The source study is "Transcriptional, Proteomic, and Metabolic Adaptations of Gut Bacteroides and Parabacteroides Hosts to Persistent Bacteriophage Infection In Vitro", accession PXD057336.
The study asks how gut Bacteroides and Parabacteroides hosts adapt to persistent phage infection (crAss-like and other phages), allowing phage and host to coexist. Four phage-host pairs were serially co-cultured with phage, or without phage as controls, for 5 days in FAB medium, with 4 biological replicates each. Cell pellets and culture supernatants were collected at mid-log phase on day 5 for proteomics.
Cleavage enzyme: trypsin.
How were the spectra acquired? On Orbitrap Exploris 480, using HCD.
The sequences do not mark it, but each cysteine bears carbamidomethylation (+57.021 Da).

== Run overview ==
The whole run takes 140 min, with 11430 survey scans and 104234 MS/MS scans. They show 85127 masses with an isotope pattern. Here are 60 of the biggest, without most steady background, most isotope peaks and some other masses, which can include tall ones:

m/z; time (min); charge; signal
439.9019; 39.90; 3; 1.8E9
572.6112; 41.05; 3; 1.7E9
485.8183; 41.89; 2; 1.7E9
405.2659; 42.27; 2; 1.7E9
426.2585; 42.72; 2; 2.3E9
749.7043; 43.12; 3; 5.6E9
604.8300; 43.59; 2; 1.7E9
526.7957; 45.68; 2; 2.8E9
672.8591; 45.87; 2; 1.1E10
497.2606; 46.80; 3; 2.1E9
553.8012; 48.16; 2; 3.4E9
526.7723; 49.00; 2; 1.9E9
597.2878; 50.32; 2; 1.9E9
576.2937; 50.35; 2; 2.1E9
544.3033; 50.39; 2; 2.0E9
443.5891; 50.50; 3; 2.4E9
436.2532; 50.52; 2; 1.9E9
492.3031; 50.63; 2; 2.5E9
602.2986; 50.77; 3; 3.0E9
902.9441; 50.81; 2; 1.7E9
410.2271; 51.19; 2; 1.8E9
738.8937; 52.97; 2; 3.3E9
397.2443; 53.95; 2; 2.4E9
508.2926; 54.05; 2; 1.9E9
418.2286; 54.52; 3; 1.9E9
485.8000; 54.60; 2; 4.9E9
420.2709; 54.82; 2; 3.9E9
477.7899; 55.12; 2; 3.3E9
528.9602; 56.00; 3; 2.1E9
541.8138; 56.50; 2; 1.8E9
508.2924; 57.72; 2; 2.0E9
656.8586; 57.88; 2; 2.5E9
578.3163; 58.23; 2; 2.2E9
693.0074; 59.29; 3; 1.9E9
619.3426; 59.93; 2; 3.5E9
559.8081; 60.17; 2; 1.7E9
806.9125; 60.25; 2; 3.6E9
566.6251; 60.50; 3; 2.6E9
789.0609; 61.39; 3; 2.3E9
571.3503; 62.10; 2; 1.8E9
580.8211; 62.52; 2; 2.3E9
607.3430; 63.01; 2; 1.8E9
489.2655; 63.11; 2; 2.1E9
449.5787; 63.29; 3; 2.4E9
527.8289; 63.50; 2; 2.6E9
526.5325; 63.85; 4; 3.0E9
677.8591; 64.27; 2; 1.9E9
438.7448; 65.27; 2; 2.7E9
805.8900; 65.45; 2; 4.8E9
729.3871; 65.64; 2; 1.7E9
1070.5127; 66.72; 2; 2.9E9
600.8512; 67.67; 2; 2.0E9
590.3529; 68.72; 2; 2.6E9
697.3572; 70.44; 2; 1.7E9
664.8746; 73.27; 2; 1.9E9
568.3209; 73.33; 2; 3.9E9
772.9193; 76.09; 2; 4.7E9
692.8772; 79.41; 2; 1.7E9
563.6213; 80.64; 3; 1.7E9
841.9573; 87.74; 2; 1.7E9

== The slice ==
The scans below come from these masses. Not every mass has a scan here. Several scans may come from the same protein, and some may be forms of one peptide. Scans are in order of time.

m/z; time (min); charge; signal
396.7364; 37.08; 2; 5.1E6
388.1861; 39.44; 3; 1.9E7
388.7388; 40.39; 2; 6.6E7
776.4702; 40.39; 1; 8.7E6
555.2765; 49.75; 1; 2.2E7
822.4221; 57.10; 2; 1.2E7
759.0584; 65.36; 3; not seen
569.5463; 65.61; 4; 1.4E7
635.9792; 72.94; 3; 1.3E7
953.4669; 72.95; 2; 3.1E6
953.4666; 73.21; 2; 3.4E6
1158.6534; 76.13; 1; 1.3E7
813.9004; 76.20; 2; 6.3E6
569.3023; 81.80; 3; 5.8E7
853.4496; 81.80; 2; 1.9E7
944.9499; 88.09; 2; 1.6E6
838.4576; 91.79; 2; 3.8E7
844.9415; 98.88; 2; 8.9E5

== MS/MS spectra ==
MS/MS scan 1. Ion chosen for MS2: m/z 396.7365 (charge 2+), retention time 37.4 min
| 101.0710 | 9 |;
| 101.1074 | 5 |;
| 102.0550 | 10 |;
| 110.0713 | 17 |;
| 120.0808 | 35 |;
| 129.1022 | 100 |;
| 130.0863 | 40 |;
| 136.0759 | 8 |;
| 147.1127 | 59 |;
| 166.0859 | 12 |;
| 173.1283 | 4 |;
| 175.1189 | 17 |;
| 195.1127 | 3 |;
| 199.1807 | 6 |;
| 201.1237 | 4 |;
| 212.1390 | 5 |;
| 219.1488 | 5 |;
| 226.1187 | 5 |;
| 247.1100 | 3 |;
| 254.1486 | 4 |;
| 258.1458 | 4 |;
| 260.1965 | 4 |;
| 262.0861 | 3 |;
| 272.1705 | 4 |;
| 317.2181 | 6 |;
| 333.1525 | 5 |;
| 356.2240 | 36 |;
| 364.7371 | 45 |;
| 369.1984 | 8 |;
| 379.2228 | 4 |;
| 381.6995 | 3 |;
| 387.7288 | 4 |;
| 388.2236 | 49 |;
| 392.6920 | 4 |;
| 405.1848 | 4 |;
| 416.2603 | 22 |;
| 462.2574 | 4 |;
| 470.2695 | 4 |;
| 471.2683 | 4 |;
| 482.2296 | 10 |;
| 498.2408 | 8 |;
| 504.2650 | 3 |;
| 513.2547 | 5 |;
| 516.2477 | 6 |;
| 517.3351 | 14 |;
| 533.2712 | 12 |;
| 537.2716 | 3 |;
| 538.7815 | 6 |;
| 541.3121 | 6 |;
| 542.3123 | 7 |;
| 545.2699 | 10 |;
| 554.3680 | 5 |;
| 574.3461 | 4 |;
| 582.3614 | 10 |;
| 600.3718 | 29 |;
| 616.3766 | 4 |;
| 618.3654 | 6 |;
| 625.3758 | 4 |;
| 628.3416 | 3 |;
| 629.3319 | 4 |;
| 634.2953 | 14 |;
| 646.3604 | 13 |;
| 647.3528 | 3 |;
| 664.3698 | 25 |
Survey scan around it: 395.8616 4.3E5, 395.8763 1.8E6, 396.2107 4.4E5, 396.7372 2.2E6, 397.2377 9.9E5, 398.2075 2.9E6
Assignment: KM(ox)SLGIK
Match confidence: 99%
Peak labels:
| 101.0710 | 9 | [?];
| 101.1074 | 5 | [a1];
| 102.0550 | 10 | [?];
| 110.0713 | 17 | [?];
| 120.0808 | 35 | [?];
| 129.1022 | 100 | [y1-H2O];
| 130.0863 | 40 | [y1-NH3];
| 136.0759 | 8 | [?];
| 147.1127 | 59 | [y1];
| 166.0859 | 12 | [?];
| 173.1283 | 4 | [?];
| 175.1189 | 17 | [?];
| 195.1127 | 3 | [?];
| 199.1807 | 6 | [?];
| 201.1237 | 4 | [?];
| 212.1390 | 5 | [b2-CH4SO];
| 219.1488 | 5 | [?];
| 226.1187 | 5 | [?];
| 247.1100 | 3 | [?];
| 254.1486 | 4 | [?];
| 258.1458 | 4 | [int(SLG)];
| 260.1965 | 4 | [y2];
| 262.0861 | 3 | [?];
| 272.1705 | 4 | [?];
| 317.2181 | 6 | [y3];
| 333.1525 | 5 | [?];
| 356.2240 | 36 | [?];
| 364.7371 | 45 | [p-CH4SO++];
| 369.1984 | 8 | [?];
| 379.2228 | 4 | [?];
| 381.6995 | 3 | [?];
| 387.7288 | 4 | [p-H2O++];
| 388.2236 | 49 | [p-NH3++];
| 392.6920 | 4 | [?];
| 405.1848 | 4 | [?];
| 416.2603 | 22 | [?];
| 462.2574 | 4 | [?];
| 470.2695 | 4 | [?];
| 471.2683 | 4 | [?];
| 482.2296 | 10 | [?];
| 498.2408 | 8 | [?];
| 504.2650 | 3 | [?];
| 513.2547 | 5 | [?];
| 516.2477 | 6 | [b5-NH3];
| 517.3351 | 14 | [y5];
| 533.2712 | 12 | [b5];
| 537.2716 | 3 | [?];
| 538.7815 | 6 | [?];
| 541.3121 | 6 | [?];
| 542.3123 | 7 | [?];
| 545.2699 | 10 | [?];
| 554.3680 | 5 | [?];
| 574.3461 | 4 | [?];
| 582.3614 | 10 | [b6-CH4SO];
| 600.3718 | 29 | [y6-CH4SO];
| 616.3766 | 4 | [?];
| 618.3654 | 6 | [a6];
| 625.3758 | 4 | [?];
| 628.3416 | 3 | [?];
| 629.3319 | 4 | [b6-NH3];
| 634.2953 | 14 | [?];
| 646.3604 | 13 | [b6];
| 647.3528 | 3 | [?];
| 664.3698 | 25 | [y6]

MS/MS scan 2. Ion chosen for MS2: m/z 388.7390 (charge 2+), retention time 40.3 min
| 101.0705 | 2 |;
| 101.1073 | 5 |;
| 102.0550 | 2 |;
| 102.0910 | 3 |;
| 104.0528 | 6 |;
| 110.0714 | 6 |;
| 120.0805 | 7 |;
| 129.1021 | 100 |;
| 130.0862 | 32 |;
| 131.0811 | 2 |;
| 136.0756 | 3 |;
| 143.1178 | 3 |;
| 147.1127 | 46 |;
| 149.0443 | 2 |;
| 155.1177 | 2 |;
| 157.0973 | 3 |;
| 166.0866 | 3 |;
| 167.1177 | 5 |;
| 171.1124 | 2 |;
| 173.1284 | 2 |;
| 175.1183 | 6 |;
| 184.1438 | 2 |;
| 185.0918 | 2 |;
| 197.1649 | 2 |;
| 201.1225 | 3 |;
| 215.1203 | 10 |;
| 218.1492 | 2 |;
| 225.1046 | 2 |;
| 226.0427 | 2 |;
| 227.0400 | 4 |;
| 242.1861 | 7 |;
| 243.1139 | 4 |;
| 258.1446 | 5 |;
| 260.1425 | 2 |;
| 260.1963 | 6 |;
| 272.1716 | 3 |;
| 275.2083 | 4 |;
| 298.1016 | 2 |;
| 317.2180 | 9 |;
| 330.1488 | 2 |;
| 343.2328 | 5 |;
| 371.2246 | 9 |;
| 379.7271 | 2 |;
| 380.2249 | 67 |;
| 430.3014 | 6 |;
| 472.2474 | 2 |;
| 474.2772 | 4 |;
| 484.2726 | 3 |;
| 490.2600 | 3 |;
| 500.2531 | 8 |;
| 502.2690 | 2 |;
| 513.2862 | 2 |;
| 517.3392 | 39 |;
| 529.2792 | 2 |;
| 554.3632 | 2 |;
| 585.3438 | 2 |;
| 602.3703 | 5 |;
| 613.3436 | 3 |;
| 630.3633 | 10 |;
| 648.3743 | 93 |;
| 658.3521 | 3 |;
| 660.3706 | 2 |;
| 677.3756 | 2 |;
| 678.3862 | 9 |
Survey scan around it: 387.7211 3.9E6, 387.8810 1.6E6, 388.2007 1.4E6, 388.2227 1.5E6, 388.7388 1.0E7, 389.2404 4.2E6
Compared with scan 1, the neutral mass is about 16.00 Da lighter. Shared peaks include that scan's y1, y2, y3 and y5. Moved by the same mass: scan 1's b6 to 630.36, y6 to 648.37.
Assignment: KMSLGIK
Match confidence: 99%
Peak labels:
| 101.0705 | 2 | [?];
| 101.1073 | 5 | [a1];
| 102.0550 | 2 | [?];
| 102.0910 | 3 | [?];
| 104.0528 | 6 | [immonium M];
| 110.0714 | 6 | [?];
| 120.0805 | 7 | [?];
| 129.1021 | 100 | [y1-H2O];
| 130.0862 | 32 | [y1-NH3];
| 131.0811 | 2 | [?];
| 136.0756 | 3 | [?];
| 143.1178 | 3 | [int(LG-CO)];
| 147.1127 | 46 | [y1];
| 149.0443 | 2 | [?];
| 155.1177 | 2 | [?];
| 157.0973 | 3 | [?];
| 166.0866 | 3 | [?];
| 167.1177 | 5 | [?];
| 171.1124 | 2 | [int(LG)];
| 173.1284 | 2 | [int(SL-CO)];
| 175.1183 | 6 | [?];
| 184.1438 | 2 | [?];
| 185.0918 | 2 | [?];
| 197.1649 | 2 | [?];
| 201.1225 | 3 | [int(SL)];
| 215.1203 | 10 | [?];
| 218.1492 | 2 | [?];
| 225.1046 | 2 | [?];
| 226.0427 | 2 | [?];
| 227.0400 | 4 | [?];
| 242.1861 | 7 | [y2-H2O];
| 243.1139 | 4 | [b2-NH3];
| 258.1446 | 5 | [int(SLG)];
| 260.1425 | 2 | [b2];
| 260.1963 | 6 | [y2];
| 272.1716 | 3 | [?];
| 275.2083 | 4 | [?];
| 298.1016 | 2 | [?];
| 317.2180 | 9 | [y3];
| 330.1488 | 2 | [b3-NH3];
| 343.2328 | 5 | [?];
| 371.2246 | 9 | [?];
| 379.7271 | 2 | [?];
| 380.2249 | 67 | [p-NH3++];
| 430.3014 | 6 | [y4];
| 472.2474 | 2 | [?];
| 474.2772 | 4 | [?];
| 484.2726 | 3 | [?];
| 490.2600 | 3 | [?];
| 500.2531 | 8 | [b5-NH3];
| 502.2690 | 2 | [?];
| 513.2862 | 2 | [?];
| 517.3392 | 39 | [y5];
| 529.2792 | 2 | [?];
| 554.3632 | 2 | [?];
| 585.3438 | 2 | [?];
| 602.3703 | 5 | [a6];
| 613.3436 | 3 | [?];
| 630.3633 | 10 | [b6];
| 648.3743 | 93 | [y6];
| 658.3521 | 3 | [?];
| 660.3706 | 2 | [?];
| 677.3756 | 2 | [?];
| 678.3862 | 9 | [?]

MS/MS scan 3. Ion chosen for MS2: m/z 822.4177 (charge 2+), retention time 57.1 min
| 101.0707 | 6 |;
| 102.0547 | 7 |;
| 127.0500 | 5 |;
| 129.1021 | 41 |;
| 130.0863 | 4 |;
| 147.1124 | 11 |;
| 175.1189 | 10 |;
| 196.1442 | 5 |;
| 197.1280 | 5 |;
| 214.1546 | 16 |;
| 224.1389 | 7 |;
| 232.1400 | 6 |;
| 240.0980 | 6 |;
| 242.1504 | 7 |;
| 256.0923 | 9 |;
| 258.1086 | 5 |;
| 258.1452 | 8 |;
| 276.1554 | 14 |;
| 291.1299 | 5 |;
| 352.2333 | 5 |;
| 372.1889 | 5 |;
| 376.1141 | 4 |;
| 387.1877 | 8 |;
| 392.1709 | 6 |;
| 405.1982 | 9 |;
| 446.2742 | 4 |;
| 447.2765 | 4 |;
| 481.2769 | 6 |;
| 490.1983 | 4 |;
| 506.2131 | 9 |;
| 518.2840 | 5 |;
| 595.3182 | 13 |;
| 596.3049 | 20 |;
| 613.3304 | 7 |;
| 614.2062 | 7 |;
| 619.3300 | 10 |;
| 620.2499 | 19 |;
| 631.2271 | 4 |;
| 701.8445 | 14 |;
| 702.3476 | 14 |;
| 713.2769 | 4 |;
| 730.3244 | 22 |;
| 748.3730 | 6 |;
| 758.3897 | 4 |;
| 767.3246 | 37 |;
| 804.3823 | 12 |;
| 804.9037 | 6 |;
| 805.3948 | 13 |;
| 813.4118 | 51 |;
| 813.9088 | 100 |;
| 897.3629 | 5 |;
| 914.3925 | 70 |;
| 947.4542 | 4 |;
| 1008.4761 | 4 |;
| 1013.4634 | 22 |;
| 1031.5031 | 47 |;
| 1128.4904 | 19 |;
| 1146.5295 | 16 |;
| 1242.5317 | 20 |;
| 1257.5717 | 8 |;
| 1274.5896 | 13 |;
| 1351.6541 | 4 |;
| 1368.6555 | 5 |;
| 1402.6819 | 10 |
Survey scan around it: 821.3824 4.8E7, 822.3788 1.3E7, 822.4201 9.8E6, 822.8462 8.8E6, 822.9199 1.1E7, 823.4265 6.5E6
Assignment: QLKQDPWETIEEK
Match confidence: 99%
Peak labels:
| 101.0707 | 6 | [a1];
| 102.0547 | 7 | [immonium E];
| 127.0500 | 5 | [?];
| 129.1021 | 41 | [y1-H2O];
| 130.0863 | 4 | [y1-NH3];
| 147.1124 | 11 | [y1];
| 175.1189 | 10 | [?];
| 196.1442 | 5 | [?];
| 197.1280 | 5 | [?];
| 214.1546 | 16 | [a2];
| 224.1389 | 7 | [b2-H2O];
| 232.1400 | 6 | [?];
| 240.0980 | 6 | [?];
| 242.1504 | 7 | [b2];
| 256.0923 | 9 | [?];
| 258.1086 | 5 | [?];
| 258.1452 | 8 | [y2-H2O];
| 276.1554 | 14 | [y2];
| 291.1299 | 5 | [?];
| 352.2333 | 5 | [b3-H2O];
| 372.1889 | 5 | [int(KQD)];
| 376.1141 | 4 | [?];
| 387.1877 | 8 | [y3-H2O];
| 392.1709 | 6 | [?];
| 405.1982 | 9 | [y3];
| 446.2742 | 4 | [?];
| 447.2765 | 4 | [?];
| 481.2769 | 6 | [b4-NH3];
| 490.1983 | 4 | [?];
| 506.2131 | 9 | [?];
| 518.2840 | 5 | [y4];
| 595.3182 | 13 | [b5-H2O];
| 596.3049 | 20 | [b5-NH3];
| 613.3304 | 7 | [b5];
| 614.2062 | 7 | [?];
| 619.3300 | 10 | [y5];
| 620.2499 | 19 | [?];
| 631.2271 | 4 | [?];
| 701.8445 | 14 | [y11++];
| 702.3476 | 14 | [y11++ isotope];
| 713.2769 | 4 | [?];
| 730.3244 | 22 | [?];
| 748.3730 | 6 | [y6];
| 758.3897 | 4 | [y12++];
| 767.3246 | 37 | [?];
| 804.3823 | 12 | [?];
| 804.9037 | 6 | [?];
| 805.3948 | 13 | [?];
| 813.4118 | 51 | [p-H2O++];
| 813.9088 | 100 | [p-NH3++];
| 897.3629 | 5 | [?];
| 914.3925 | 70 | [?];
| 947.4542 | 4 | [?];
| 1008.4761 | 4 | [b8-NH3];
| 1013.4634 | 22 | [?];
| 1031.5031 | 47 | [y8];
| 1128.4904 | 19 | [?];
| 1146.5295 | 16 | [y9];
| 1242.5317 | 20 | [?];
| 1257.5717 | 8 | [y10-NH3];
| 1274.5896 | 13 | [y10];
| 1351.6541 | 4 | [b11-NH3];
| 1368.6555 | 5 | [?];
| 1402.6819 | 10 | [y11]
Another precursor seems to contribute: GSEQNDVFFNNCGR (2+, m/z 822.35): y1 175.12, y2 232.14, y3 392.17, y4 506.21, b6 631.23, y6 767.32, y7 914.39, y8 1013.46, y9 1128.49, y10 1242.53

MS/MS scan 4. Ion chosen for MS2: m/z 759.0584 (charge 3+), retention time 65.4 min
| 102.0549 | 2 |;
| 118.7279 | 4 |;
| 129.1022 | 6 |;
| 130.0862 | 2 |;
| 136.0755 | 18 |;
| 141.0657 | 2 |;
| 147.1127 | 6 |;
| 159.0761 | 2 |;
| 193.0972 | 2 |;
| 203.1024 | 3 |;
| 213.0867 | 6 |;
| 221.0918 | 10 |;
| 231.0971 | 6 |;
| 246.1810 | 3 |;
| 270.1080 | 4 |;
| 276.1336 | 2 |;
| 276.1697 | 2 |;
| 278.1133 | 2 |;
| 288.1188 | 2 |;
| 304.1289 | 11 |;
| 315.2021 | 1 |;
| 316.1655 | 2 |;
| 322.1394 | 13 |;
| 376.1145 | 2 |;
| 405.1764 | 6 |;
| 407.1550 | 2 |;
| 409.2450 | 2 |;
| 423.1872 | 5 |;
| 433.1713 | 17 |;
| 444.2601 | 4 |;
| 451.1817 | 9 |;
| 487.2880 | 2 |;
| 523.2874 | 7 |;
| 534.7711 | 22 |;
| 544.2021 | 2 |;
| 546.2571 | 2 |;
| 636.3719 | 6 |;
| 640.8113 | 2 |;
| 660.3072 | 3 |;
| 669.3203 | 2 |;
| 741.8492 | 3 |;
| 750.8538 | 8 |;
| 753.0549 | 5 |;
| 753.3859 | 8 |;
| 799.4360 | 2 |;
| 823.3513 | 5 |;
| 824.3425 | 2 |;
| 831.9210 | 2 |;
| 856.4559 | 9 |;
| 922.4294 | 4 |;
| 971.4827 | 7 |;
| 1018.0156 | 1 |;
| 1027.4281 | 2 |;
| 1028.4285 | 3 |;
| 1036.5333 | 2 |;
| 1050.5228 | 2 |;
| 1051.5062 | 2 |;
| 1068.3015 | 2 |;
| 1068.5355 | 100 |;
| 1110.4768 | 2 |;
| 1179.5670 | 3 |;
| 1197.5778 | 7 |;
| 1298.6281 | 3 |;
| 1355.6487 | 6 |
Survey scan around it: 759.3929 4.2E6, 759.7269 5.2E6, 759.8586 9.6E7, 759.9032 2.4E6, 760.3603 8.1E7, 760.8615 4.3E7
Assignment: QLKQDPWETIEEKYPVGSK
Match confidence: 60%
Peak labels:
| 102.0549 | 2 | [immonium E];
| 118.7279 | 4 | [?];
| 129.1022 | 6 | [y1-H2O];
| 130.0862 | 2 | [y1-NH3];
| 136.0755 | 18 | [immonium Y];
| 141.0657 | 2 | [?];
| 147.1127 | 6 | [y1];
| 159.0761 | 2 | [?];
| 193.0972 | 2 | [?];
| 203.1024 | 3 | [?];
| 213.0867 | 6 | [?];
| 221.0918 | 10 | [?];
| 231.0971 | 6 | [?];
| 246.1810 | 3 | [?];
| 270.1080 | 4 | [?];
| 276.1336 | 2 | [?];
| 276.1697 | 2 | [?];
| 278.1133 | 2 | [?];
| 288.1188 | 2 | [?];
| 304.1289 | 11 | [?];
| 315.2021 | 1 | [?];
| 316.1655 | 2 | [?];
| 322.1394 | 13 | [?];
| 376.1145 | 2 | [?];
| 405.1764 | 6 | [?];
| 407.1550 | 2 | [?];
| 409.2450 | 2 | [?];
| 423.1872 | 5 | [?];
| 433.1713 | 17 | [?];
| 444.2601 | 4 | [?];
| 451.1817 | 9 | [?];
| 487.2880 | 2 | [y5];
| 523.2874 | 7 | [?];
| 534.7711 | 22 | [?];
| 544.2021 | 2 | [?];
| 546.2571 | 2 | [?];
| 636.3719 | 6 | [?];
| 640.8113 | 2 | [?];
| 660.3072 | 3 | [?];
| 669.3203 | 2 | [?];
| 741.8492 | 3 | [?];
| 750.8538 | 8 | [?];
| 753.0549 | 5 | [p-H2O+++];
| 753.3859 | 8 | [p-NH3+++];
| 799.4360 | 2 | [?];
| 823.3513 | 5 | [?];
| 824.3425 | 2 | [?];
| 831.9210 | 2 | [y14++];
| 856.4559 | 9 | [?];
| 922.4294 | 4 | [?];
| 971.4827 | 7 | [?];
| 1018.0156 | 1 | [?];
| 1027.4281 | 2 | [?];
| 1028.4285 | 3 | [?];
| 1036.5333 | 2 | [y9];
| 1050.5228 | 2 | [?];
| 1051.5062 | 2 | [?];
| 1068.3015 | 2 | [?];
| 1068.5355 | 100 | [?];
| 1110.4768 | 2 | [?];
| 1179.5670 | 3 | [?];
| 1197.5778 | 7 | [?];
| 1298.6281 | 3 | [?];
| 1355.6487 | 6 | [?]
Another precursor seems to contribute: YGTEPDGYINYVK (2+, m/z 759.86): b2 221.09, y2 246.18, b3 322.14, y3 409.25, b4 451.18, y4 523.29, y5 636.37, y6 799.44, y7 856.46, y8 971.48, y9 1068.54, b10 1110.48, y10 1197.58, y11 1298.63, y12 1355.65

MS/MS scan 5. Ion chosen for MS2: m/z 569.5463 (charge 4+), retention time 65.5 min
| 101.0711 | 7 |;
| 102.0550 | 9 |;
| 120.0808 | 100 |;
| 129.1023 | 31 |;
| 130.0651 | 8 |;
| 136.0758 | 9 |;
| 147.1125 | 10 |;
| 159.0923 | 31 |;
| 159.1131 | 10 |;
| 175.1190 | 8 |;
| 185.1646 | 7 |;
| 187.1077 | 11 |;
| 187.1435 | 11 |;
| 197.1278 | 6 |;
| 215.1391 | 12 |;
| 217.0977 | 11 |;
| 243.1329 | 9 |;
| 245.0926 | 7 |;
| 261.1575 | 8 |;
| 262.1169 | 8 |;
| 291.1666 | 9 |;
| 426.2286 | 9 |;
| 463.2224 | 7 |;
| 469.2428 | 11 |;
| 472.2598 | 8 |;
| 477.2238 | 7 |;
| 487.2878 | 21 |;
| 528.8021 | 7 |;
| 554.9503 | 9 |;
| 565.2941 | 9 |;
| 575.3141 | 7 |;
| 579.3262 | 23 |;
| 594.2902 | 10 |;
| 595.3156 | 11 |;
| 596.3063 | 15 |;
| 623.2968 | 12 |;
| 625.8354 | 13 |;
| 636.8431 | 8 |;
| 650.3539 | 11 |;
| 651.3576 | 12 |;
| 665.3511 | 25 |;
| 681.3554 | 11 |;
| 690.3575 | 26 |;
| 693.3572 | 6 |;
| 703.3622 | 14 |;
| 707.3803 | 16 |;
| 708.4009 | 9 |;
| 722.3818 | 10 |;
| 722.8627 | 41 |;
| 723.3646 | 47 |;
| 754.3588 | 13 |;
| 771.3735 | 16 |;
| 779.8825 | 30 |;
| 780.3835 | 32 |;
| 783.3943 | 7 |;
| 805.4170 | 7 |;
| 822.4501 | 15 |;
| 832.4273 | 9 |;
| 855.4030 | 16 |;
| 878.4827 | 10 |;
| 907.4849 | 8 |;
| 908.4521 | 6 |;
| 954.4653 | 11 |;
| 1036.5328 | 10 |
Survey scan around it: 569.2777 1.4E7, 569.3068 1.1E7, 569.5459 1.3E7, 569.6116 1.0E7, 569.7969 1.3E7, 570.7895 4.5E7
Compared with scan 3, the neutral mass is about 631.34 Da heavier. Recurring here: scan 3's y1. Moved by the same mass: that scan's y2 to 907.48 (y8 here), y3 to 1036.53 (y9 here).
Assignment: QLKQDPWETIEEKYPVGSK
Match confidence: 99%
Peak labels:
| 101.0711 | 7 | [a1];
| 102.0550 | 9 | [immonium E];
| 120.0808 | 100 | [?];
| 129.1023 | 31 | [y1-H2O];
| 130.0651 | 8 | [?];
| 136.0758 | 9 | [immonium Y];
| 147.1125 | 10 | [y1];
| 159.0923 | 31 | [immonium W];
| 159.1131 | 10 | [?];
| 175.1190 | 8 | [?];
| 185.1646 | 7 | [?];
| 187.1077 | 11 | [y4-NH3++];
| 187.1435 | 11 | [?];
| 197.1278 | 6 | [?];
| 215.1391 | 12 | [?];
| 217.0977 | 11 | [?];
| 243.1329 | 9 | [?];
| 245.0926 | 7 | [?];
| 261.1575 | 8 | [?];
| 262.1169 | 8 | [?];
| 291.1666 | 9 | [y3];
| 426.2286 | 9 | [?];
| 463.2224 | 7 | [?];
| 469.2428 | 11 | [int(KQDP)];
| 472.2598 | 8 | [?];
| 477.2238 | 7 | [?];
| 487.2878 | 21 | [y5];
| 528.8021 | 7 | [?];
| 554.9503 | 9 | [y14+++];
| 565.2941 | 9 | [p-NH3++++];
| 575.3141 | 7 | [y10++];
| 579.3262 | 23 | [?];
| 594.2902 | 10 | [?];
| 595.3156 | 11 | [b5-H2O];
| 596.3063 | 15 | [b5-NH3];
| 623.2968 | 12 | [?];
| 625.8354 | 13 | [y11++];
| 636.8431 | 8 | [?];
| 650.3539 | 11 | [y6];
| 651.3576 | 12 | [?];
| 665.3511 | 25 | [?];
| 681.3554 | 11 | [b17+++];
| 690.3575 | 26 | [y12++];
| 693.3572 | 6 | [b6-NH3];
| 703.3622 | 14 | [?];
| 707.3803 | 16 | [?];
| 708.4009 | 9 | [?];
| 722.3818 | 10 | [?];
| 722.8627 | 41 | [?];
| 723.3646 | 47 | [?];
| 754.3588 | 13 | [?];
| 771.3735 | 16 | [?];
| 779.8825 | 30 | [?];
| 780.3835 | 32 | [?];
| 783.3943 | 7 | [y13++];
| 805.4170 | 7 | [?];
| 822.4501 | 15 | [?];
| 832.4273 | 9 | [?];
| 855.4030 | 16 | [?];
| 878.4827 | 10 | [?];
| 907.4849 | 8 | [y8];
| 908.4521 | 6 | [?];
| 954.4653 | 11 | [?];
| 1036.5328 | 10 | [y9]

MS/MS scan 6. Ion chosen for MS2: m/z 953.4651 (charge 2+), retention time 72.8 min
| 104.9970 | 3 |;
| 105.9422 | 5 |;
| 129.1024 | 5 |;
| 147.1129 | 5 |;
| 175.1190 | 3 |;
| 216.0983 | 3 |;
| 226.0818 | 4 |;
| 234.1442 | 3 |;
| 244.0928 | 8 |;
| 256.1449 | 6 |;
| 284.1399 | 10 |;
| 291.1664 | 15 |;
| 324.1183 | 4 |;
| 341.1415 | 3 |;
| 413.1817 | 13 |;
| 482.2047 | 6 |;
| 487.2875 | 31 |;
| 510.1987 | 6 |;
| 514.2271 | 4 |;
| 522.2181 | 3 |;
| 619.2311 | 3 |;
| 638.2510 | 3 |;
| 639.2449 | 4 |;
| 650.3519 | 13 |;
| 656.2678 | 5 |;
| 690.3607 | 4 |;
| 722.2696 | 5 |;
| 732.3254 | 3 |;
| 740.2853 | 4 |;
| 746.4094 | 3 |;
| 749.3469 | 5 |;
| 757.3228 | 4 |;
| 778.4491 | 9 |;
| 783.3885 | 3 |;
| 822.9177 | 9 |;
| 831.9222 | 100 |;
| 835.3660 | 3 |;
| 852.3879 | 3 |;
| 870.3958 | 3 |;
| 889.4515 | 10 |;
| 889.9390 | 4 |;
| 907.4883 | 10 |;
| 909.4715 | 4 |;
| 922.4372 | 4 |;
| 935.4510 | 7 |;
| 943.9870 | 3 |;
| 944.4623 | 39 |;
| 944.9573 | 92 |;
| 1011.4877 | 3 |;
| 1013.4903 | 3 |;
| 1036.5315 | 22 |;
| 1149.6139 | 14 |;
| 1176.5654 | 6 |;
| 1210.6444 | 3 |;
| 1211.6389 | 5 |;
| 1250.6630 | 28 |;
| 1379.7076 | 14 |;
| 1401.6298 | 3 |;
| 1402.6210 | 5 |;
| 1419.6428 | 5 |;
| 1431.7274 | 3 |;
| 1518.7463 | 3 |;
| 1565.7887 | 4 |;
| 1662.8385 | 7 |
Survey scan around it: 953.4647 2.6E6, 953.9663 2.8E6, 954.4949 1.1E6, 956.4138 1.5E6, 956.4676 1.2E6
Relative to scan 5, the neutral mass is about 369.24 Da lighter. Shared peaks include that scan's y1, y3, y5, y6, y8, y9, y12++ and y13++.
Assignment: QDPWETIEEKYPVGSK
Match confidence: 99%
Peak labels:
| 104.9970 | 3 | [?];
| 105.9422 | 5 | [?];
| 129.1024 | 5 | [y1-H2O];
| 147.1129 | 5 | [y1];
| 175.1190 | 3 | [?];
| 216.0983 | 3 | [a2];
| 226.0818 | 4 | [b2-H2O];
| 234.1442 | 3 | [y2];
| 244.0928 | 8 | [b2];
| 256.1449 | 6 | [int(PW-CO)];
| 284.1399 | 10 | [int(PW)];
| 291.1664 | 15 | [y3];
| 324.1183 | 4 | [b3-NH3];
| 341.1415 | 3 | [b3];
| 413.1817 | 13 | [int(PWE)];
| 482.2047 | 6 | [?];
| 487.2875 | 31 | [y5];
| 510.1987 | 6 | [b4-NH3];
| 514.2271 | 4 | [int(PWET)];
| 522.2181 | 3 | [?];
| 619.2311 | 3 | [?];
| 638.2510 | 3 | [b5-H2O];
| 639.2449 | 4 | [b5-NH3];
| 650.3519 | 13 | [y6];
| 656.2678 | 5 | [b5];
| 690.3607 | 4 | [y12++];
| 722.2696 | 5 | [?];
| 732.3254 | 3 | [?];
| 740.2853 | 4 | [b6-NH3];
| 746.4094 | 3 | [?];
| 749.3469 | 5 | [?];
| 757.3228 | 4 | [b6];
| 778.4491 | 9 | [y7];
| 783.3885 | 3 | [y13++];
| 822.9177 | 9 | [y14-H2O++];
| 831.9222 | 100 | [y14++];
| 835.3660 | 3 | [?];
| 852.3879 | 3 | [b7-H2O];
| 870.3958 | 3 | [b7];
| 889.4515 | 10 | [?];
| 889.9390 | 4 | [?];
| 907.4883 | 10 | [y8];
| 909.4715 | 4 | [?];
| 922.4372 | 4 | [?];
| 935.4510 | 7 | [?];
| 943.9870 | 3 | [?];
| 944.4623 | 39 | [p-H2O++];
| 944.9573 | 92 | [p-NH3++];
| 1011.4877 | 3 | [?];
| 1013.4903 | 3 | [?];
| 1036.5315 | 22 | [y9];
| 1149.6139 | 14 | [y10];
| 1176.5654 | 6 | [?];
| 1210.6444 | 3 | [?];
| 1211.6389 | 5 | [?];
| 1250.6630 | 28 | [y11];
| 1379.7076 | 14 | [y12];
| 1401.6298 | 3 | [b11-H2O];
| 1402.6210 | 5 | [b11-NH3];
| 1419.6428 | 5 | [b11];
| 1431.7274 | 3 | [?];
| 1518.7463 | 3 | [?];
| 1565.7887 | 4 | [y13];
| 1662.8385 | 7 | [y14]

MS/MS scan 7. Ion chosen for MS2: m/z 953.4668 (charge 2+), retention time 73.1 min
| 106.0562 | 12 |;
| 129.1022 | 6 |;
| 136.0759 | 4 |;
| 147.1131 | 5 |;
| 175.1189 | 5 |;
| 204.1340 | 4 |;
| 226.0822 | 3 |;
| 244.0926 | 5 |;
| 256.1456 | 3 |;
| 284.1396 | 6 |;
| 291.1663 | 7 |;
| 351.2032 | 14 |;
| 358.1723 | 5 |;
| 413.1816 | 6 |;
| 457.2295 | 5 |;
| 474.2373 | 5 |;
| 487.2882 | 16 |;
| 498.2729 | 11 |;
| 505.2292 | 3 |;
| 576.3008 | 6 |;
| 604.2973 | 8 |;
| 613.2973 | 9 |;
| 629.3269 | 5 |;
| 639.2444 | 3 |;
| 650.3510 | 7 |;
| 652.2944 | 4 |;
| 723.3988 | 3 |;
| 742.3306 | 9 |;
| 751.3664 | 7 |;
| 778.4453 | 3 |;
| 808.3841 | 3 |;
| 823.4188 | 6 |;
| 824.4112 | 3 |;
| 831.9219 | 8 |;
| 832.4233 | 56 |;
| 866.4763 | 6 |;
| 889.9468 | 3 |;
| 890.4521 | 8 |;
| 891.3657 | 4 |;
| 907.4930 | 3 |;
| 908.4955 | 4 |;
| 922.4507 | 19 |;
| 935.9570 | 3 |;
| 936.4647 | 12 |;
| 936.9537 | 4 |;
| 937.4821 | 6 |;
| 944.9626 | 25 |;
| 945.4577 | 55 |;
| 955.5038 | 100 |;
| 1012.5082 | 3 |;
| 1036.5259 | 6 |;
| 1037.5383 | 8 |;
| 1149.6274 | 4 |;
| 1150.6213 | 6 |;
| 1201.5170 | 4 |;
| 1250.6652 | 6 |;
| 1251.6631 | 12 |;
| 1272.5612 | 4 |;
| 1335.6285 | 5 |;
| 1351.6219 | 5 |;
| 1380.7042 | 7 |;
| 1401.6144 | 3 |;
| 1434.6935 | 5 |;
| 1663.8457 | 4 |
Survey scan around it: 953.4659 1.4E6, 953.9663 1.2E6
The same precursor as scan 6 and at about the same time. Shared peaks include that scan's y3, y5, y6, y7, y8, y9, y11 and y14++.
Assignment: QDPWETIEEKYPVGSK
Match confidence: 99%
Peak labels:
| 106.0562 | 12 | [?];
| 129.1022 | 6 | [y1-H2O];
| 136.0759 | 4 | [immonium Y];
| 147.1131 | 5 | [y1];
| 175.1189 | 5 | [?];
| 204.1340 | 4 | [?];
| 226.0822 | 3 | [b2-H2O];
| 244.0926 | 5 | [b2];
| 256.1456 | 3 | [?];
| 284.1396 | 6 | [?];
| 291.1663 | 7 | [y3];
| 351.2032 | 14 | [?];
| 358.1723 | 5 | [?];
| 413.1816 | 6 | [int(PWE)];
| 457.2295 | 5 | [?];
| 474.2373 | 5 | [?];
| 487.2882 | 16 | [y5];
| 498.2729 | 11 | [?];
| 505.2292 | 3 | [?];
| 576.3008 | 6 | [?];
| 604.2973 | 8 | [?];
| 613.2973 | 9 | [?];
| 629.3269 | 5 | [?];
| 639.2444 | 3 | [b5-NH3];
| 650.3510 | 7 | [y6];
| 652.2944 | 4 | [?];
| 723.3988 | 3 | [?];
| 742.3306 | 9 | [?];
| 751.3664 | 7 | [?];
| 778.4453 | 3 | [y7];
| 808.3841 | 3 | [b13++];
| 823.4188 | 6 | [?];
| 824.4112 | 3 | [?];
| 831.9219 | 8 | [y14++];
| 832.4233 | 56 | [?];
| 866.4763 | 6 | [?];
| 889.9468 | 3 | [?];
| 890.4521 | 8 | [?];
| 891.3657 | 4 | [?];
| 907.4930 | 3 | [y8];
| 908.4955 | 4 | [?];
| 922.4507 | 19 | [?];
| 935.9570 | 3 | [?];
| 936.4647 | 12 | [?];
| 936.9537 | 4 | [?];
| 937.4821 | 6 | [?];
| 944.9626 | 25 | [?];
| 945.4577 | 55 | [?];
| 955.5038 | 100 | [?];
| 1012.5082 | 3 | [?];
| 1036.5259 | 6 | [y9];
| 1037.5383 | 8 | [y9 isotope];
| 1149.6274 | 4 | [?];
| 1150.6213 | 6 | [?];
| 1201.5170 | 4 | [?];
| 1250.6652 | 6 | [y11];
| 1251.6631 | 12 | [?];
| 1272.5612 | 4 | [?];
| 1335.6285 | 5 | [?];
| 1351.6219 | 5 | [?];
| 1380.7042 | 7 | [?];
| 1401.6144 | 3 | [?];
| 1434.6935 | 5 | [?];
| 1663.8457 | 4 | [?]

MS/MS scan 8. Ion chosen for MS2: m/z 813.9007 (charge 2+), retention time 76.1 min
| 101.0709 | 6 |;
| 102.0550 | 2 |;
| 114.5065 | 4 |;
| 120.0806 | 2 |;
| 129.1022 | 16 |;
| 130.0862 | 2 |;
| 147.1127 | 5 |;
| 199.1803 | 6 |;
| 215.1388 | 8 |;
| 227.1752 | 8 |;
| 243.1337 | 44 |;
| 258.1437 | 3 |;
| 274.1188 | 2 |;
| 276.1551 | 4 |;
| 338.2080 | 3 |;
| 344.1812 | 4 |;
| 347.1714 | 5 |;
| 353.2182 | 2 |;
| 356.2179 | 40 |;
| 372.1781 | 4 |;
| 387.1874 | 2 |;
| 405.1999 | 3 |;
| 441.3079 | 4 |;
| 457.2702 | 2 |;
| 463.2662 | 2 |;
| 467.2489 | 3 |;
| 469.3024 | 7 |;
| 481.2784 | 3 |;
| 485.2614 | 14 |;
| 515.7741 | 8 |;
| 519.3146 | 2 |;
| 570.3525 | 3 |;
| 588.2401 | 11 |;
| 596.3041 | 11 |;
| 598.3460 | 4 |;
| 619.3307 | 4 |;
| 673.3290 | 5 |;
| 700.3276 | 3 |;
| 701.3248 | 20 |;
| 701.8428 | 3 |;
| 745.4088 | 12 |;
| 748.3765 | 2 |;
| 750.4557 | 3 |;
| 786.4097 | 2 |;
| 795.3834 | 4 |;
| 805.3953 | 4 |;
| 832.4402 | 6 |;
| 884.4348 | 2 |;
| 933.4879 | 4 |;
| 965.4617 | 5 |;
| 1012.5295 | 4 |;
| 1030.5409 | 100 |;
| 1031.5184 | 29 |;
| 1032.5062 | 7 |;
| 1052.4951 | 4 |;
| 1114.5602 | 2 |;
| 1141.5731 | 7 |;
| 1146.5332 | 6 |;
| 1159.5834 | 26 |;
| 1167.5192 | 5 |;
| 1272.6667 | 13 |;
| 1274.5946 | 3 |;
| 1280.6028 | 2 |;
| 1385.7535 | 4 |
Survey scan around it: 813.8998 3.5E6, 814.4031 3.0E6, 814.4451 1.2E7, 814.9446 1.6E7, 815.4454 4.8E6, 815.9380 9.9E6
Relative to scan 3, this peptide measures about 17.03 Da lighter. The peaks in common include that scan's y2, y3, y5, y6, y8, y9, y10 and y11++. Moved by the same mass: scan 3's b5 to 596.30.
Assignment: (pyro)-QLKQDPWETIEEK
Match confidence: 99%
Peak labels:
| 101.0709 | 6 | [immonium Q];
| 102.0550 | 2 | [immonium E];
| 114.5065 | 4 | [?];
| 120.0806 | 2 | [?];
| 129.1022 | 16 | [y1-H2O];
| 130.0862 | 2 | [y1-NH3];
| 147.1127 | 5 | [y1];
| 199.1803 | 6 | [?];
| 215.1388 | 8 | [?];
| 227.1752 | 8 | [?];
| 243.1337 | 44 | [?];
| 258.1437 | 3 | [y2-H2O];
| 274.1188 | 2 | [?];
| 276.1551 | 4 | [y2];
| 338.2080 | 3 | [?];
| 344.1812 | 4 | [?];
| 347.1714 | 5 | [?];
| 353.2182 | 2 | [b3];
| 356.2179 | 40 | [?];
| 372.1781 | 4 | [?];
| 387.1874 | 2 | [y3-H2O];
| 405.1999 | 3 | [y3];
| 441.3079 | 4 | [?];
| 457.2702 | 2 | [?];
| 463.2662 | 2 | [b4-H2O];
| 467.2489 | 3 | [?];
| 469.3024 | 7 | [?];
| 481.2784 | 3 | [b4];
| 485.2614 | 14 | [?];
| 515.7741 | 8 | [?];
| 519.3146 | 2 | [?];
| 570.3525 | 3 | [?];
| 588.2401 | 11 | [?];
| 596.3041 | 11 | [b5];
| 598.3460 | 4 | [?];
| 619.3307 | 4 | [y5];
| 673.3290 | 5 | [?];
| 700.3276 | 3 | [?];
| 701.3248 | 20 | [?];
| 701.8428 | 3 | [y11++];
| 745.4088 | 12 | [?];
| 748.3765 | 2 | [y6];
| 750.4557 | 3 | [?];
| 786.4097 | 2 | [?];
| 795.3834 | 4 | [?];
| 805.3953 | 4 | [p-NH3++];
| 832.4402 | 6 | [?];
| 884.4348 | 2 | [?];
| 933.4879 | 4 | [?];
| 965.4617 | 5 | [?];
| 1012.5295 | 4 | [?];
| 1030.5409 | 100 | [?];
| 1031.5184 | 29 | [y8];
| 1032.5062 | 7 | [?];
| 1052.4951 | 4 | [?];
| 1114.5602 | 2 | [?];
| 1141.5731 | 7 | [?];
| 1146.5332 | 6 | [y9];
| 1159.5834 | 26 | [?];
| 1167.5192 | 5 | [?];
| 1272.6667 | 13 | [?];
| 1274.5946 | 3 | [y10];
| 1280.6028 | 2 | [?];
| 1385.7535 | 4 | [?]
Another precursor seems to contribute: IELLEPTSPESTIAK (2+, m/z 814.44): b2 243.13, b3 356.22, b4 469.30, y5 519.31, b5 598.35, y7 745.41, y8 832.44, y9 933.49, y10 1030.54, y11 1159.58, y12 1272.67, y13 1385.75

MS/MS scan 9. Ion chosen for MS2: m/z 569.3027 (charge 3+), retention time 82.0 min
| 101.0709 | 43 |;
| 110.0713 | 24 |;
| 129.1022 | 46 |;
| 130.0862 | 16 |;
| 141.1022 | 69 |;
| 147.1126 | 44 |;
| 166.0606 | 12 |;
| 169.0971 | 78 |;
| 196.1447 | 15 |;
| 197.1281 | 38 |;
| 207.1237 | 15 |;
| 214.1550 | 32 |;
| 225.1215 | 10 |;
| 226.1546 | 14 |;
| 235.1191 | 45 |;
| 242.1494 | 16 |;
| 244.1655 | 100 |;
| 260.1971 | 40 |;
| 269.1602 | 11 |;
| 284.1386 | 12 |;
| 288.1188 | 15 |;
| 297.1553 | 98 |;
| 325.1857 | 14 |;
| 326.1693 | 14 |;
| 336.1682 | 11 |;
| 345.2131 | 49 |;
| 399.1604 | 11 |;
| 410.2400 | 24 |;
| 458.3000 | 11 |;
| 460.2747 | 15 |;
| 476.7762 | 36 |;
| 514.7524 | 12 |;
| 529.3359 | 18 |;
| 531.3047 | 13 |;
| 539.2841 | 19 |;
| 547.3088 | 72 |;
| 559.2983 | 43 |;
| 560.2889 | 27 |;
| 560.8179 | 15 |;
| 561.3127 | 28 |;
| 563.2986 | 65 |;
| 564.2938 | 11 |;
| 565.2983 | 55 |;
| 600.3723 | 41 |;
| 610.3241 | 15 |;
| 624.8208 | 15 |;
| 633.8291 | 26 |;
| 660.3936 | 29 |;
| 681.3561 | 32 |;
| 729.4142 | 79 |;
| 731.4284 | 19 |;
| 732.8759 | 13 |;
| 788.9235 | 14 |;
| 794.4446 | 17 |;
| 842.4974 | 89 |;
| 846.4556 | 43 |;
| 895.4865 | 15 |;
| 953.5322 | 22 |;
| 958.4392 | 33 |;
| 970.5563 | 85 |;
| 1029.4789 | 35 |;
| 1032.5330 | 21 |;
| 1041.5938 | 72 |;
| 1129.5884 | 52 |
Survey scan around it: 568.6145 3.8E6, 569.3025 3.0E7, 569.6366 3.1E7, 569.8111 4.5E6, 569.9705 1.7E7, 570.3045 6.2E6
Assignment: QLTPHPWDALSAELK
Match confidence: 99%
Peak labels:
| 101.0709 | 43 | [a1];
| 110.0713 | 24 | [immonium H];
| 129.1022 | 46 | [y1-H2O];
| 130.0862 | 16 | [y1-NH3];
| 141.1022 | 69 | [?];
| 147.1126 | 44 | [y1];
| 166.0606 | 12 | [?];
| 169.0971 | 78 | [?];
| 196.1447 | 15 | [?];
| 197.1281 | 38 | [?];
| 207.1237 | 15 | [?];
| 214.1550 | 32 | [a2];
| 225.1215 | 10 | [b2-NH3];
| 226.1546 | 14 | [?];
| 235.1191 | 45 | [?];
| 242.1494 | 16 | [b2];
| 244.1655 | 100 | [?];
| 260.1971 | 40 | [y2];
| 269.1602 | 11 | [?];
| 284.1386 | 12 | [?];
| 288.1188 | 15 | [int(SAE)];
| 297.1553 | 98 | [?];
| 325.1857 | 14 | [b3-H2O];
| 326.1693 | 14 | [b3-NH3];
| 336.1682 | 11 | [int(TPH)];
| 345.2131 | 49 | [?];
| 399.1604 | 11 | [?];
| 410.2400 | 24 | [?];
| 458.3000 | 11 | [?];
| 460.2747 | 15 | [y4];
| 476.7762 | 36 | [?];
| 514.7524 | 12 | [b9-H2O++];
| 529.3359 | 18 | [?];
| 531.3047 | 13 | [?];
| 539.2841 | 19 | [?];
| 547.3088 | 72 | [y5];
| 559.2983 | 43 | [b5-H2O];
| 560.2889 | 27 | [b5-NH3];
| 560.8179 | 15 | [?];
| 561.3127 | 28 | [?];
| 563.2986 | 65 | [p-H2O+++];
| 564.2938 | 11 | [?];
| 565.2983 | 55 | [y10++];
| 600.3723 | 41 | [?];
| 610.3241 | 15 | [?];
| 624.8208 | 15 | [y11-H2O++];
| 633.8291 | 26 | [y11++];
| 660.3936 | 29 | [y6];
| 681.3561 | 32 | [?];
| 729.4142 | 79 | [?];
| 731.4284 | 19 | [y7];
| 732.8759 | 13 | [y13++];
| 788.9235 | 14 | [?];
| 794.4446 | 17 | [?];
| 842.4974 | 89 | [?];
| 846.4556 | 43 | [y8];
| 895.4865 | 15 | [?];
| 953.5322 | 22 | [?];
| 958.4392 | 33 | [b8-NH3];
| 970.5563 | 85 | [?];
| 1029.4789 | 35 | [b9-NH3];
| 1032.5330 | 21 | [y9];
| 1041.5938 | 72 | [?];
| 1129.5884 | 52 | [y10]

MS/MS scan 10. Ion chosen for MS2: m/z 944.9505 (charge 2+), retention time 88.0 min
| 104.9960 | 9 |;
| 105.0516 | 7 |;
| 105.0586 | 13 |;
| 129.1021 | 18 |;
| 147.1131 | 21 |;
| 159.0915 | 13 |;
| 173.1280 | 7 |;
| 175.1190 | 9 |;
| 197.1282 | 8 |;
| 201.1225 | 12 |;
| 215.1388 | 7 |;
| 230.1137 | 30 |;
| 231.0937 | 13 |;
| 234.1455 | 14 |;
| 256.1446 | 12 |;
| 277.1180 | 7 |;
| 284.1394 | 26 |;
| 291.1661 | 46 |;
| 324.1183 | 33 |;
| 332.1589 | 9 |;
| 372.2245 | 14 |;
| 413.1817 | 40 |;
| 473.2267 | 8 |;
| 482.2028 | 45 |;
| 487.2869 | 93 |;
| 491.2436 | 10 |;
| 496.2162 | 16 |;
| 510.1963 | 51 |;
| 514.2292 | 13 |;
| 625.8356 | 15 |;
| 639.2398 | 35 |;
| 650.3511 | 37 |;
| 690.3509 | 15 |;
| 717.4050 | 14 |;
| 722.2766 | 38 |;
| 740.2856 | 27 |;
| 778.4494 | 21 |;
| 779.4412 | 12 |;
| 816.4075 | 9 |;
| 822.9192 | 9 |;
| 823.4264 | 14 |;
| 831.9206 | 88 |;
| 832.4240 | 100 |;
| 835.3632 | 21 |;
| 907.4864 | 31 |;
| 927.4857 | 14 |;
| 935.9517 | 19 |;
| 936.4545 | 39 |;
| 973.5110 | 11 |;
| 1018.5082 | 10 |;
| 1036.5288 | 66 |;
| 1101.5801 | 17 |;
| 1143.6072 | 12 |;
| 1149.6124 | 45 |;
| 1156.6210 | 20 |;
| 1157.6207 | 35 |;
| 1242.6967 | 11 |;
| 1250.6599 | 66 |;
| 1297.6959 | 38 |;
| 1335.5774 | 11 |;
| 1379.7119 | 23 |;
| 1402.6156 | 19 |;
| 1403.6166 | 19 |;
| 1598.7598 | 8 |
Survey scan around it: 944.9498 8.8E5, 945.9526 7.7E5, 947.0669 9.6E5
Against scan 6, this peptide measures about 17.03 Da lighter. Recurring here: that scan's y7, y8, y9, y10, y11, y12, y12++ and y14++. Shifted by that mass: scan 6's b3 to 324.12, b5 to 639.24, b6 to 740.29, b11 to 1402.62.
Assignment: (pyro)-QDPWETIEEKYPVGSK
Match confidence: 99%
Peak labels:
| 104.9960 | 9 | [?];
| 105.0516 | 7 | [?];
| 105.0586 | 13 | [?];
| 129.1021 | 18 | [y1-H2O];
| 147.1131 | 21 | [y1];
| 159.0915 | 13 | [immonium W];
| 173.1280 | 7 | [?];
| 175.1190 | 9 | [?];
| 197.1282 | 8 | [int(PV)];
| 201.1225 | 12 | [?];
| 215.1388 | 7 | [int(TI)];
| 230.1137 | 30 | [?];
| 231.0937 | 13 | [?];
| 234.1455 | 14 | [y2];
| 256.1446 | 12 | [int(PW-CO)];
| 277.1180 | 7 | [?];
| 284.1394 | 26 | [int(PW)];
| 291.1661 | 46 | [y3];
| 324.1183 | 33 | [b3];
| 332.1589 | 9 | [?];
| 372.2245 | 14 | [y4-H2O];
| 413.1817 | 40 | [int(PWE)];
| 473.2267 | 8 | [int(ETIE)];
| 482.2028 | 45 | [a4];
| 487.2869 | 93 | [y5];
| 491.2436 | 10 | [?];
| 496.2162 | 16 | [?];
| 510.1963 | 51 | [b4];
| 514.2292 | 13 | [int(PWET)];
| 625.8356 | 15 | [y11++];
| 639.2398 | 35 | [b5];
| 650.3511 | 37 | [y6];
| 690.3509 | 15 | [y12++];
| 717.4050 | 14 | [?];
| 722.2766 | 38 | [b6-H2O];
| 740.2856 | 27 | [b6];
| 778.4494 | 21 | [y7];
| 779.4412 | 12 | [?];
| 816.4075 | 9 | [?];
| 822.9192 | 9 | [y14-H2O++];
| 823.4264 | 14 | [y14-H2O++ isotope];
| 831.9206 | 88 | [y14++];
| 832.4240 | 100 | [y14++ isotope];
| 835.3632 | 21 | [b7-H2O];
| 907.4864 | 31 | [y8];
| 927.4857 | 14 | [?];
| 935.9517 | 19 | [p-H2O++];
| 936.4545 | 39 | [p-H2O++ isotope];
| 973.5110 | 11 | [?];
| 1018.5082 | 10 | [?];
| 1036.5288 | 66 | [y9];
| 1101.5801 | 17 | [?];
| 1143.6072 | 12 | [?];
| 1149.6124 | 45 | [y10];
| 1156.6210 | 20 | [?];
| 1157.6207 | 35 | [?];
| 1242.6967 | 11 | [?];
| 1250.6599 | 66 | [y11];
| 1297.6959 | 38 | [?];
| 1335.5774 | 11 | [?];
| 1379.7119 | 23 | [y12];
| 1402.6156 | 19 | [b11];
| 1403.6166 | 19 | [b11 isotope];
| 1598.7598 | 8 | [?]

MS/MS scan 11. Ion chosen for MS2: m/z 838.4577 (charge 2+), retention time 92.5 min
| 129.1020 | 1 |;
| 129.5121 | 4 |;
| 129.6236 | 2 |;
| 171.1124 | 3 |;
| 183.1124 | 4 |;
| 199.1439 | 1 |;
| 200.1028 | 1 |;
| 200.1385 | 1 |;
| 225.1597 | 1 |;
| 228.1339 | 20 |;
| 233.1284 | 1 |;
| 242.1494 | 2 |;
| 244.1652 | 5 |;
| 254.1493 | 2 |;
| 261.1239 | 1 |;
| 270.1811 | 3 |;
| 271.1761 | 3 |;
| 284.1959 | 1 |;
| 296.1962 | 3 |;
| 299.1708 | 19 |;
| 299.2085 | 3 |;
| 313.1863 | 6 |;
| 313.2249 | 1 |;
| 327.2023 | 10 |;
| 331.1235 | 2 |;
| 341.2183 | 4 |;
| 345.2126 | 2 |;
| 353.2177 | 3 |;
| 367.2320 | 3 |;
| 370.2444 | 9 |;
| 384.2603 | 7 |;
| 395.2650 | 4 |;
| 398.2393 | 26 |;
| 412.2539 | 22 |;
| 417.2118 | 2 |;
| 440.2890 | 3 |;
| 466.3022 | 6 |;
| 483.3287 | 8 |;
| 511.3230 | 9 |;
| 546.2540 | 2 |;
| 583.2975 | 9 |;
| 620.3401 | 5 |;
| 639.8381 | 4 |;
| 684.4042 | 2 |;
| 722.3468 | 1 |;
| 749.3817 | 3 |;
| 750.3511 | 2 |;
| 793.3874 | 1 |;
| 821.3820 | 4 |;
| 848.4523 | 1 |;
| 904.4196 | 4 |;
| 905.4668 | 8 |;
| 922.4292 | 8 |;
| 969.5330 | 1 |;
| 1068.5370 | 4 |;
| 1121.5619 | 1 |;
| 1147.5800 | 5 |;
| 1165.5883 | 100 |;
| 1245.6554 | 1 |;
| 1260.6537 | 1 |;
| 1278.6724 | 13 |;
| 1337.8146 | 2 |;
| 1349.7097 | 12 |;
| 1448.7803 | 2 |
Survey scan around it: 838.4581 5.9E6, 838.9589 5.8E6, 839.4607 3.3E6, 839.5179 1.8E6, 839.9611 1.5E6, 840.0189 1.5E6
Assignment: GAVVALPYGVEGFATPK
Match confidence: 99%
Peak labels:
| 129.1020 | 1 | [y1-H2O];
| 129.5121 | 4 | [?];
| 129.6236 | 2 | [?];
| 171.1124 | 3 | [int(AV)];
| 183.1124 | 4 | [?];
| 199.1439 | 1 | [int(VV)];
| 200.1028 | 1 | [?];
| 200.1385 | 1 | [a3];
| 225.1597 | 1 | [?];
| 228.1339 | 20 | [b3];
| 233.1284 | 1 | [int(PY-CO)];
| 242.1494 | 2 | [?];
| 244.1652 | 5 | [y2];
| 254.1493 | 2 | [?];
| 261.1239 | 1 | [int(PY)];
| 270.1811 | 3 | [int(AVV)];
| 271.1761 | 3 | [?];
| 284.1959 | 1 | [int(VAL)];
| 296.1962 | 3 | [?];
| 299.1708 | 19 | [?];
| 299.2085 | 3 | [a4];
| 313.1863 | 6 | [?];
| 313.2249 | 1 | [?];
| 327.2023 | 10 | [b4];
| 331.1235 | 2 | [?];
| 341.2183 | 4 | [int(AVVA)];
| 345.2126 | 2 | [y3];
| 353.2177 | 3 | [?];
| 367.2320 | 3 | [?];
| 370.2444 | 9 | [a5];
| 384.2603 | 7 | [?];
| 395.2650 | 4 | [?];
| 398.2393 | 26 | [b5];
| 412.2539 | 22 | [?];
| 417.2118 | 2 | [int(PYGV)];
| 440.2890 | 3 | [?];
| 466.3022 | 6 | [?];
| 483.3287 | 8 | [a6];
| 511.3230 | 9 | [b6];
| 546.2540 | 2 | [int(PYGVE)];
| 583.2975 | 9 | [y11++];
| 620.3401 | 5 | [y6];
| 639.8381 | 4 | [y12++];
| 684.4042 | 2 | [?];
| 722.3468 | 1 | [?];
| 749.3817 | 3 | [y7];
| 750.3511 | 2 | [?];
| 793.3874 | 1 | [?];
| 821.3820 | 4 | [?];
| 848.4523 | 1 | [y8];
| 904.4196 | 4 | [?];
| 905.4668 | 8 | [y9];
| 922.4292 | 8 | [?];
| 969.5330 | 1 | [?];
| 1068.5370 | 4 | [y10];
| 1121.5619 | 1 | [?];
| 1147.5800 | 5 | [y11-H2O];
| 1165.5883 | 100 | [y11];
| 1245.6554 | 1 | [?];
| 1260.6537 | 1 | [b13];
| 1278.6724 | 13 | [y12];
| 1337.8146 | 2 | [?];
| 1349.7097 | 12 | [y13];
| 1448.7803 | 2 | [y14]

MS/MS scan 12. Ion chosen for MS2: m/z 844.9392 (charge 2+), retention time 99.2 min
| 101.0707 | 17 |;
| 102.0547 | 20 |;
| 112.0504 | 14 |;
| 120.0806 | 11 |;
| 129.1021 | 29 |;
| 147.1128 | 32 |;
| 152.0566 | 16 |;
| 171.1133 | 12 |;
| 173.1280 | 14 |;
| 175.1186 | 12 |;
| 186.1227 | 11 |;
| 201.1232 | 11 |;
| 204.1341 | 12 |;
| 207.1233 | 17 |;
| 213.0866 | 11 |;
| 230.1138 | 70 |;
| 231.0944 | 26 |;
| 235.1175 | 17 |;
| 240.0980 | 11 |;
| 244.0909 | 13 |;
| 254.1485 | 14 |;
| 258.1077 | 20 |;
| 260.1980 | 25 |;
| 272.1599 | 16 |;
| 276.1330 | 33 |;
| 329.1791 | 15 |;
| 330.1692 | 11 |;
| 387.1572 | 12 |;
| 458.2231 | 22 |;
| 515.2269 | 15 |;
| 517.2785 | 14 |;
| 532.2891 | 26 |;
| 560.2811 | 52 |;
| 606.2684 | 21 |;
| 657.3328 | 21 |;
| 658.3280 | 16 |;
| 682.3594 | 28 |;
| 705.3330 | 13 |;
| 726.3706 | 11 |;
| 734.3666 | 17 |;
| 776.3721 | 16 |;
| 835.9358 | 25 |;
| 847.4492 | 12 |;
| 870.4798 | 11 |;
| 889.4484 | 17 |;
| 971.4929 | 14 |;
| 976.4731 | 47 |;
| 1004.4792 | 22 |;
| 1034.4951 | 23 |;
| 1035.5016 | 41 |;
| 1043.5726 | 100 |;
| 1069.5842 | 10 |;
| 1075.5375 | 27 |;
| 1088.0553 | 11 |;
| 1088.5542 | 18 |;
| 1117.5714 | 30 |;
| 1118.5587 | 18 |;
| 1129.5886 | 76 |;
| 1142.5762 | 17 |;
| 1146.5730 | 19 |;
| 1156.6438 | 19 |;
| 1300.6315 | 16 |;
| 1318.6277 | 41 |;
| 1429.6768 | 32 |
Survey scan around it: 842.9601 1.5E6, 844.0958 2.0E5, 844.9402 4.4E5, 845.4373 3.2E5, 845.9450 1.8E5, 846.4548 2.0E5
Assignment: LTQDILDLAVANNCK with an M+1 precursor
Match confidence: 85%
Peak labels:
| 101.0707 | 17 | [immonium Q];
| 102.0547 | 20 | [?];
| 112.0504 | 14 | [?];
| 120.0806 | 11 | [?];
| 129.1021 | 29 | [y1-H2O];
| 147.1128 | 32 | [y1];
| 152.0566 | 16 | [?];
| 171.1133 | 12 | [?];
| 173.1280 | 14 | [?];
| 175.1186 | 12 | [?];
| 186.1227 | 11 | [?];
| 201.1232 | 11 | [?];
| 204.1341 | 12 | [?];
| 207.1233 | 17 | [?];
| 213.0866 | 11 | [?];
| 230.1138 | 70 | [?];
| 231.0944 | 26 | [?];
| 235.1175 | 17 | [?];
| 240.0980 | 11 | [?];
| 244.0909 | 13 | [?];
| 254.1485 | 14 | [?];
| 258.1077 | 20 | [?];
| 260.1980 | 25 | [?];
| 272.1599 | 16 | [?];
| 276.1330 | 33 | [?];
| 329.1791 | 15 | [?];
| 330.1692 | 11 | [?];
| 387.1572 | 12 | [?];
| 458.2231 | 22 | [b4];
| 515.2269 | 15 | [?];
| 517.2785 | 14 | [?];
| 532.2891 | 26 | [?];
| 560.2811 | 52 | [?];
| 606.2684 | 21 | [y5];
| 657.3328 | 21 | [?];
| 658.3280 | 16 | [?];
| 682.3594 | 28 | [?];
| 705.3330 | 13 | [y6];
| 726.3706 | 11 | [?];
| 734.3666 | 17 | [?];
| 776.3721 | 16 | [y7];
| 835.9358 | 25 | [p-NH3++];
| 847.4492 | 12 | [?];
| 870.4798 | 11 | [?];
| 889.4484 | 17 | [y8];
| 971.4929 | 14 | [?];
| 976.4731 | 47 | [?];
| 1004.4792 | 22 | [y9];
| 1034.4951 | 23 | [?];
| 1035.5016 | 41 | [?];
| 1043.5726 | 100 | [?];
| 1069.5842 | 10 | [?];
| 1075.5375 | 27 | [?];
| 1088.0553 | 11 | [?];
| 1088.5542 | 18 | [?];
| 1117.5714 | 30 | [y10];
| 1118.5587 | 18 | [?];
| 1129.5886 | 76 | [?];
| 1142.5762 | 17 | [?];
| 1146.5730 | 19 | [?];
| 1156.6438 | 19 | [?];
| 1300.6315 | 16 | [?];
| 1318.6277 | 41 | [?];
| 1429.6768 | 32 | [?]
Another precursor seems to contribute: (pyro)-QLTPHPWDALSAELK (2+, m/z 844.94): y2 260.20, b5 560.28, b6 657.33, y10 1129.59, b12 1300.63, b13 1429.68

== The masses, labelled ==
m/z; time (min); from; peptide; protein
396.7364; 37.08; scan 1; KM(ox)SLGIK; Small ribosomal subunit protein bS1 (A0A414L768)
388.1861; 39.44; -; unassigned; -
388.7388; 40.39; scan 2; KMSLGIK; Small ribosomal subunit protein bS1 (A0A414L768)
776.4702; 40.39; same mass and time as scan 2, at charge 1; KMSLGIK; Small ribosomal subunit protein bS1 (A0A414L768)
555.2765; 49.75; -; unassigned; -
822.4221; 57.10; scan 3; QLKQDPWETIEEK; Small ribosomal subunit protein bS1 (A0A414L768)
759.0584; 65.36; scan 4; QLKQDPWETIEEKYPVGSK (uncertain); Small ribosomal subunit protein bS1 (A0A414L768), if the peptide is right
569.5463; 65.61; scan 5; QLKQDPWETIEEKYPVGSK; Small ribosomal subunit protein bS1 (A0A414L768)
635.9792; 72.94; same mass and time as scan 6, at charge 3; QDPWETIEEKYPVGSK; Small ribosomal subunit protein bS1 (A0A414L768)
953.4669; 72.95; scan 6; QDPWETIEEKYPVGSK; Small ribosomal subunit protein bS1 (A0A414L768)
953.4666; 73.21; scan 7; QDPWETIEEKYPVGSK; Small ribosomal subunit protein bS1 (A0A414L768)
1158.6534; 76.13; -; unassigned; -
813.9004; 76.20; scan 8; (pyro)-QLKQDPWETIEEK; Small ribosomal subunit protein bS1 (A0A414L768)
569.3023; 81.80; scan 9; QLTPHPWDALSAELK; Small ribosomal subunit protein bS1 (A0A414L768)
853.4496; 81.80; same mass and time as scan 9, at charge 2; QLTPHPWDALSAELK; Small ribosomal subunit protein bS1 (A0A414L768)
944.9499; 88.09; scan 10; (pyro)-QDPWETIEEKYPVGSK; Small ribosomal subunit protein bS1 (A0A414L768)
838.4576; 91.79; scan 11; GAVVALPYGVEGFATPK; Small ribosomal subunit protein bS1 (A0A414L768)
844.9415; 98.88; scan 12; LTQDILDLAVANNCK with an M+1 precursor; tsf

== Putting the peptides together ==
- Scans 1, 2, 3, 5, 6, 7, 8, 9, 10 and 11: 6 peptides of Small ribosomal subunit protein bS1 (DW712_15635, A0A414L768, Bacteroides intestinalis). These scans cover residues 283-297, 363-388 and 487-503 of its 598 residues. Scan 4 may belong here too.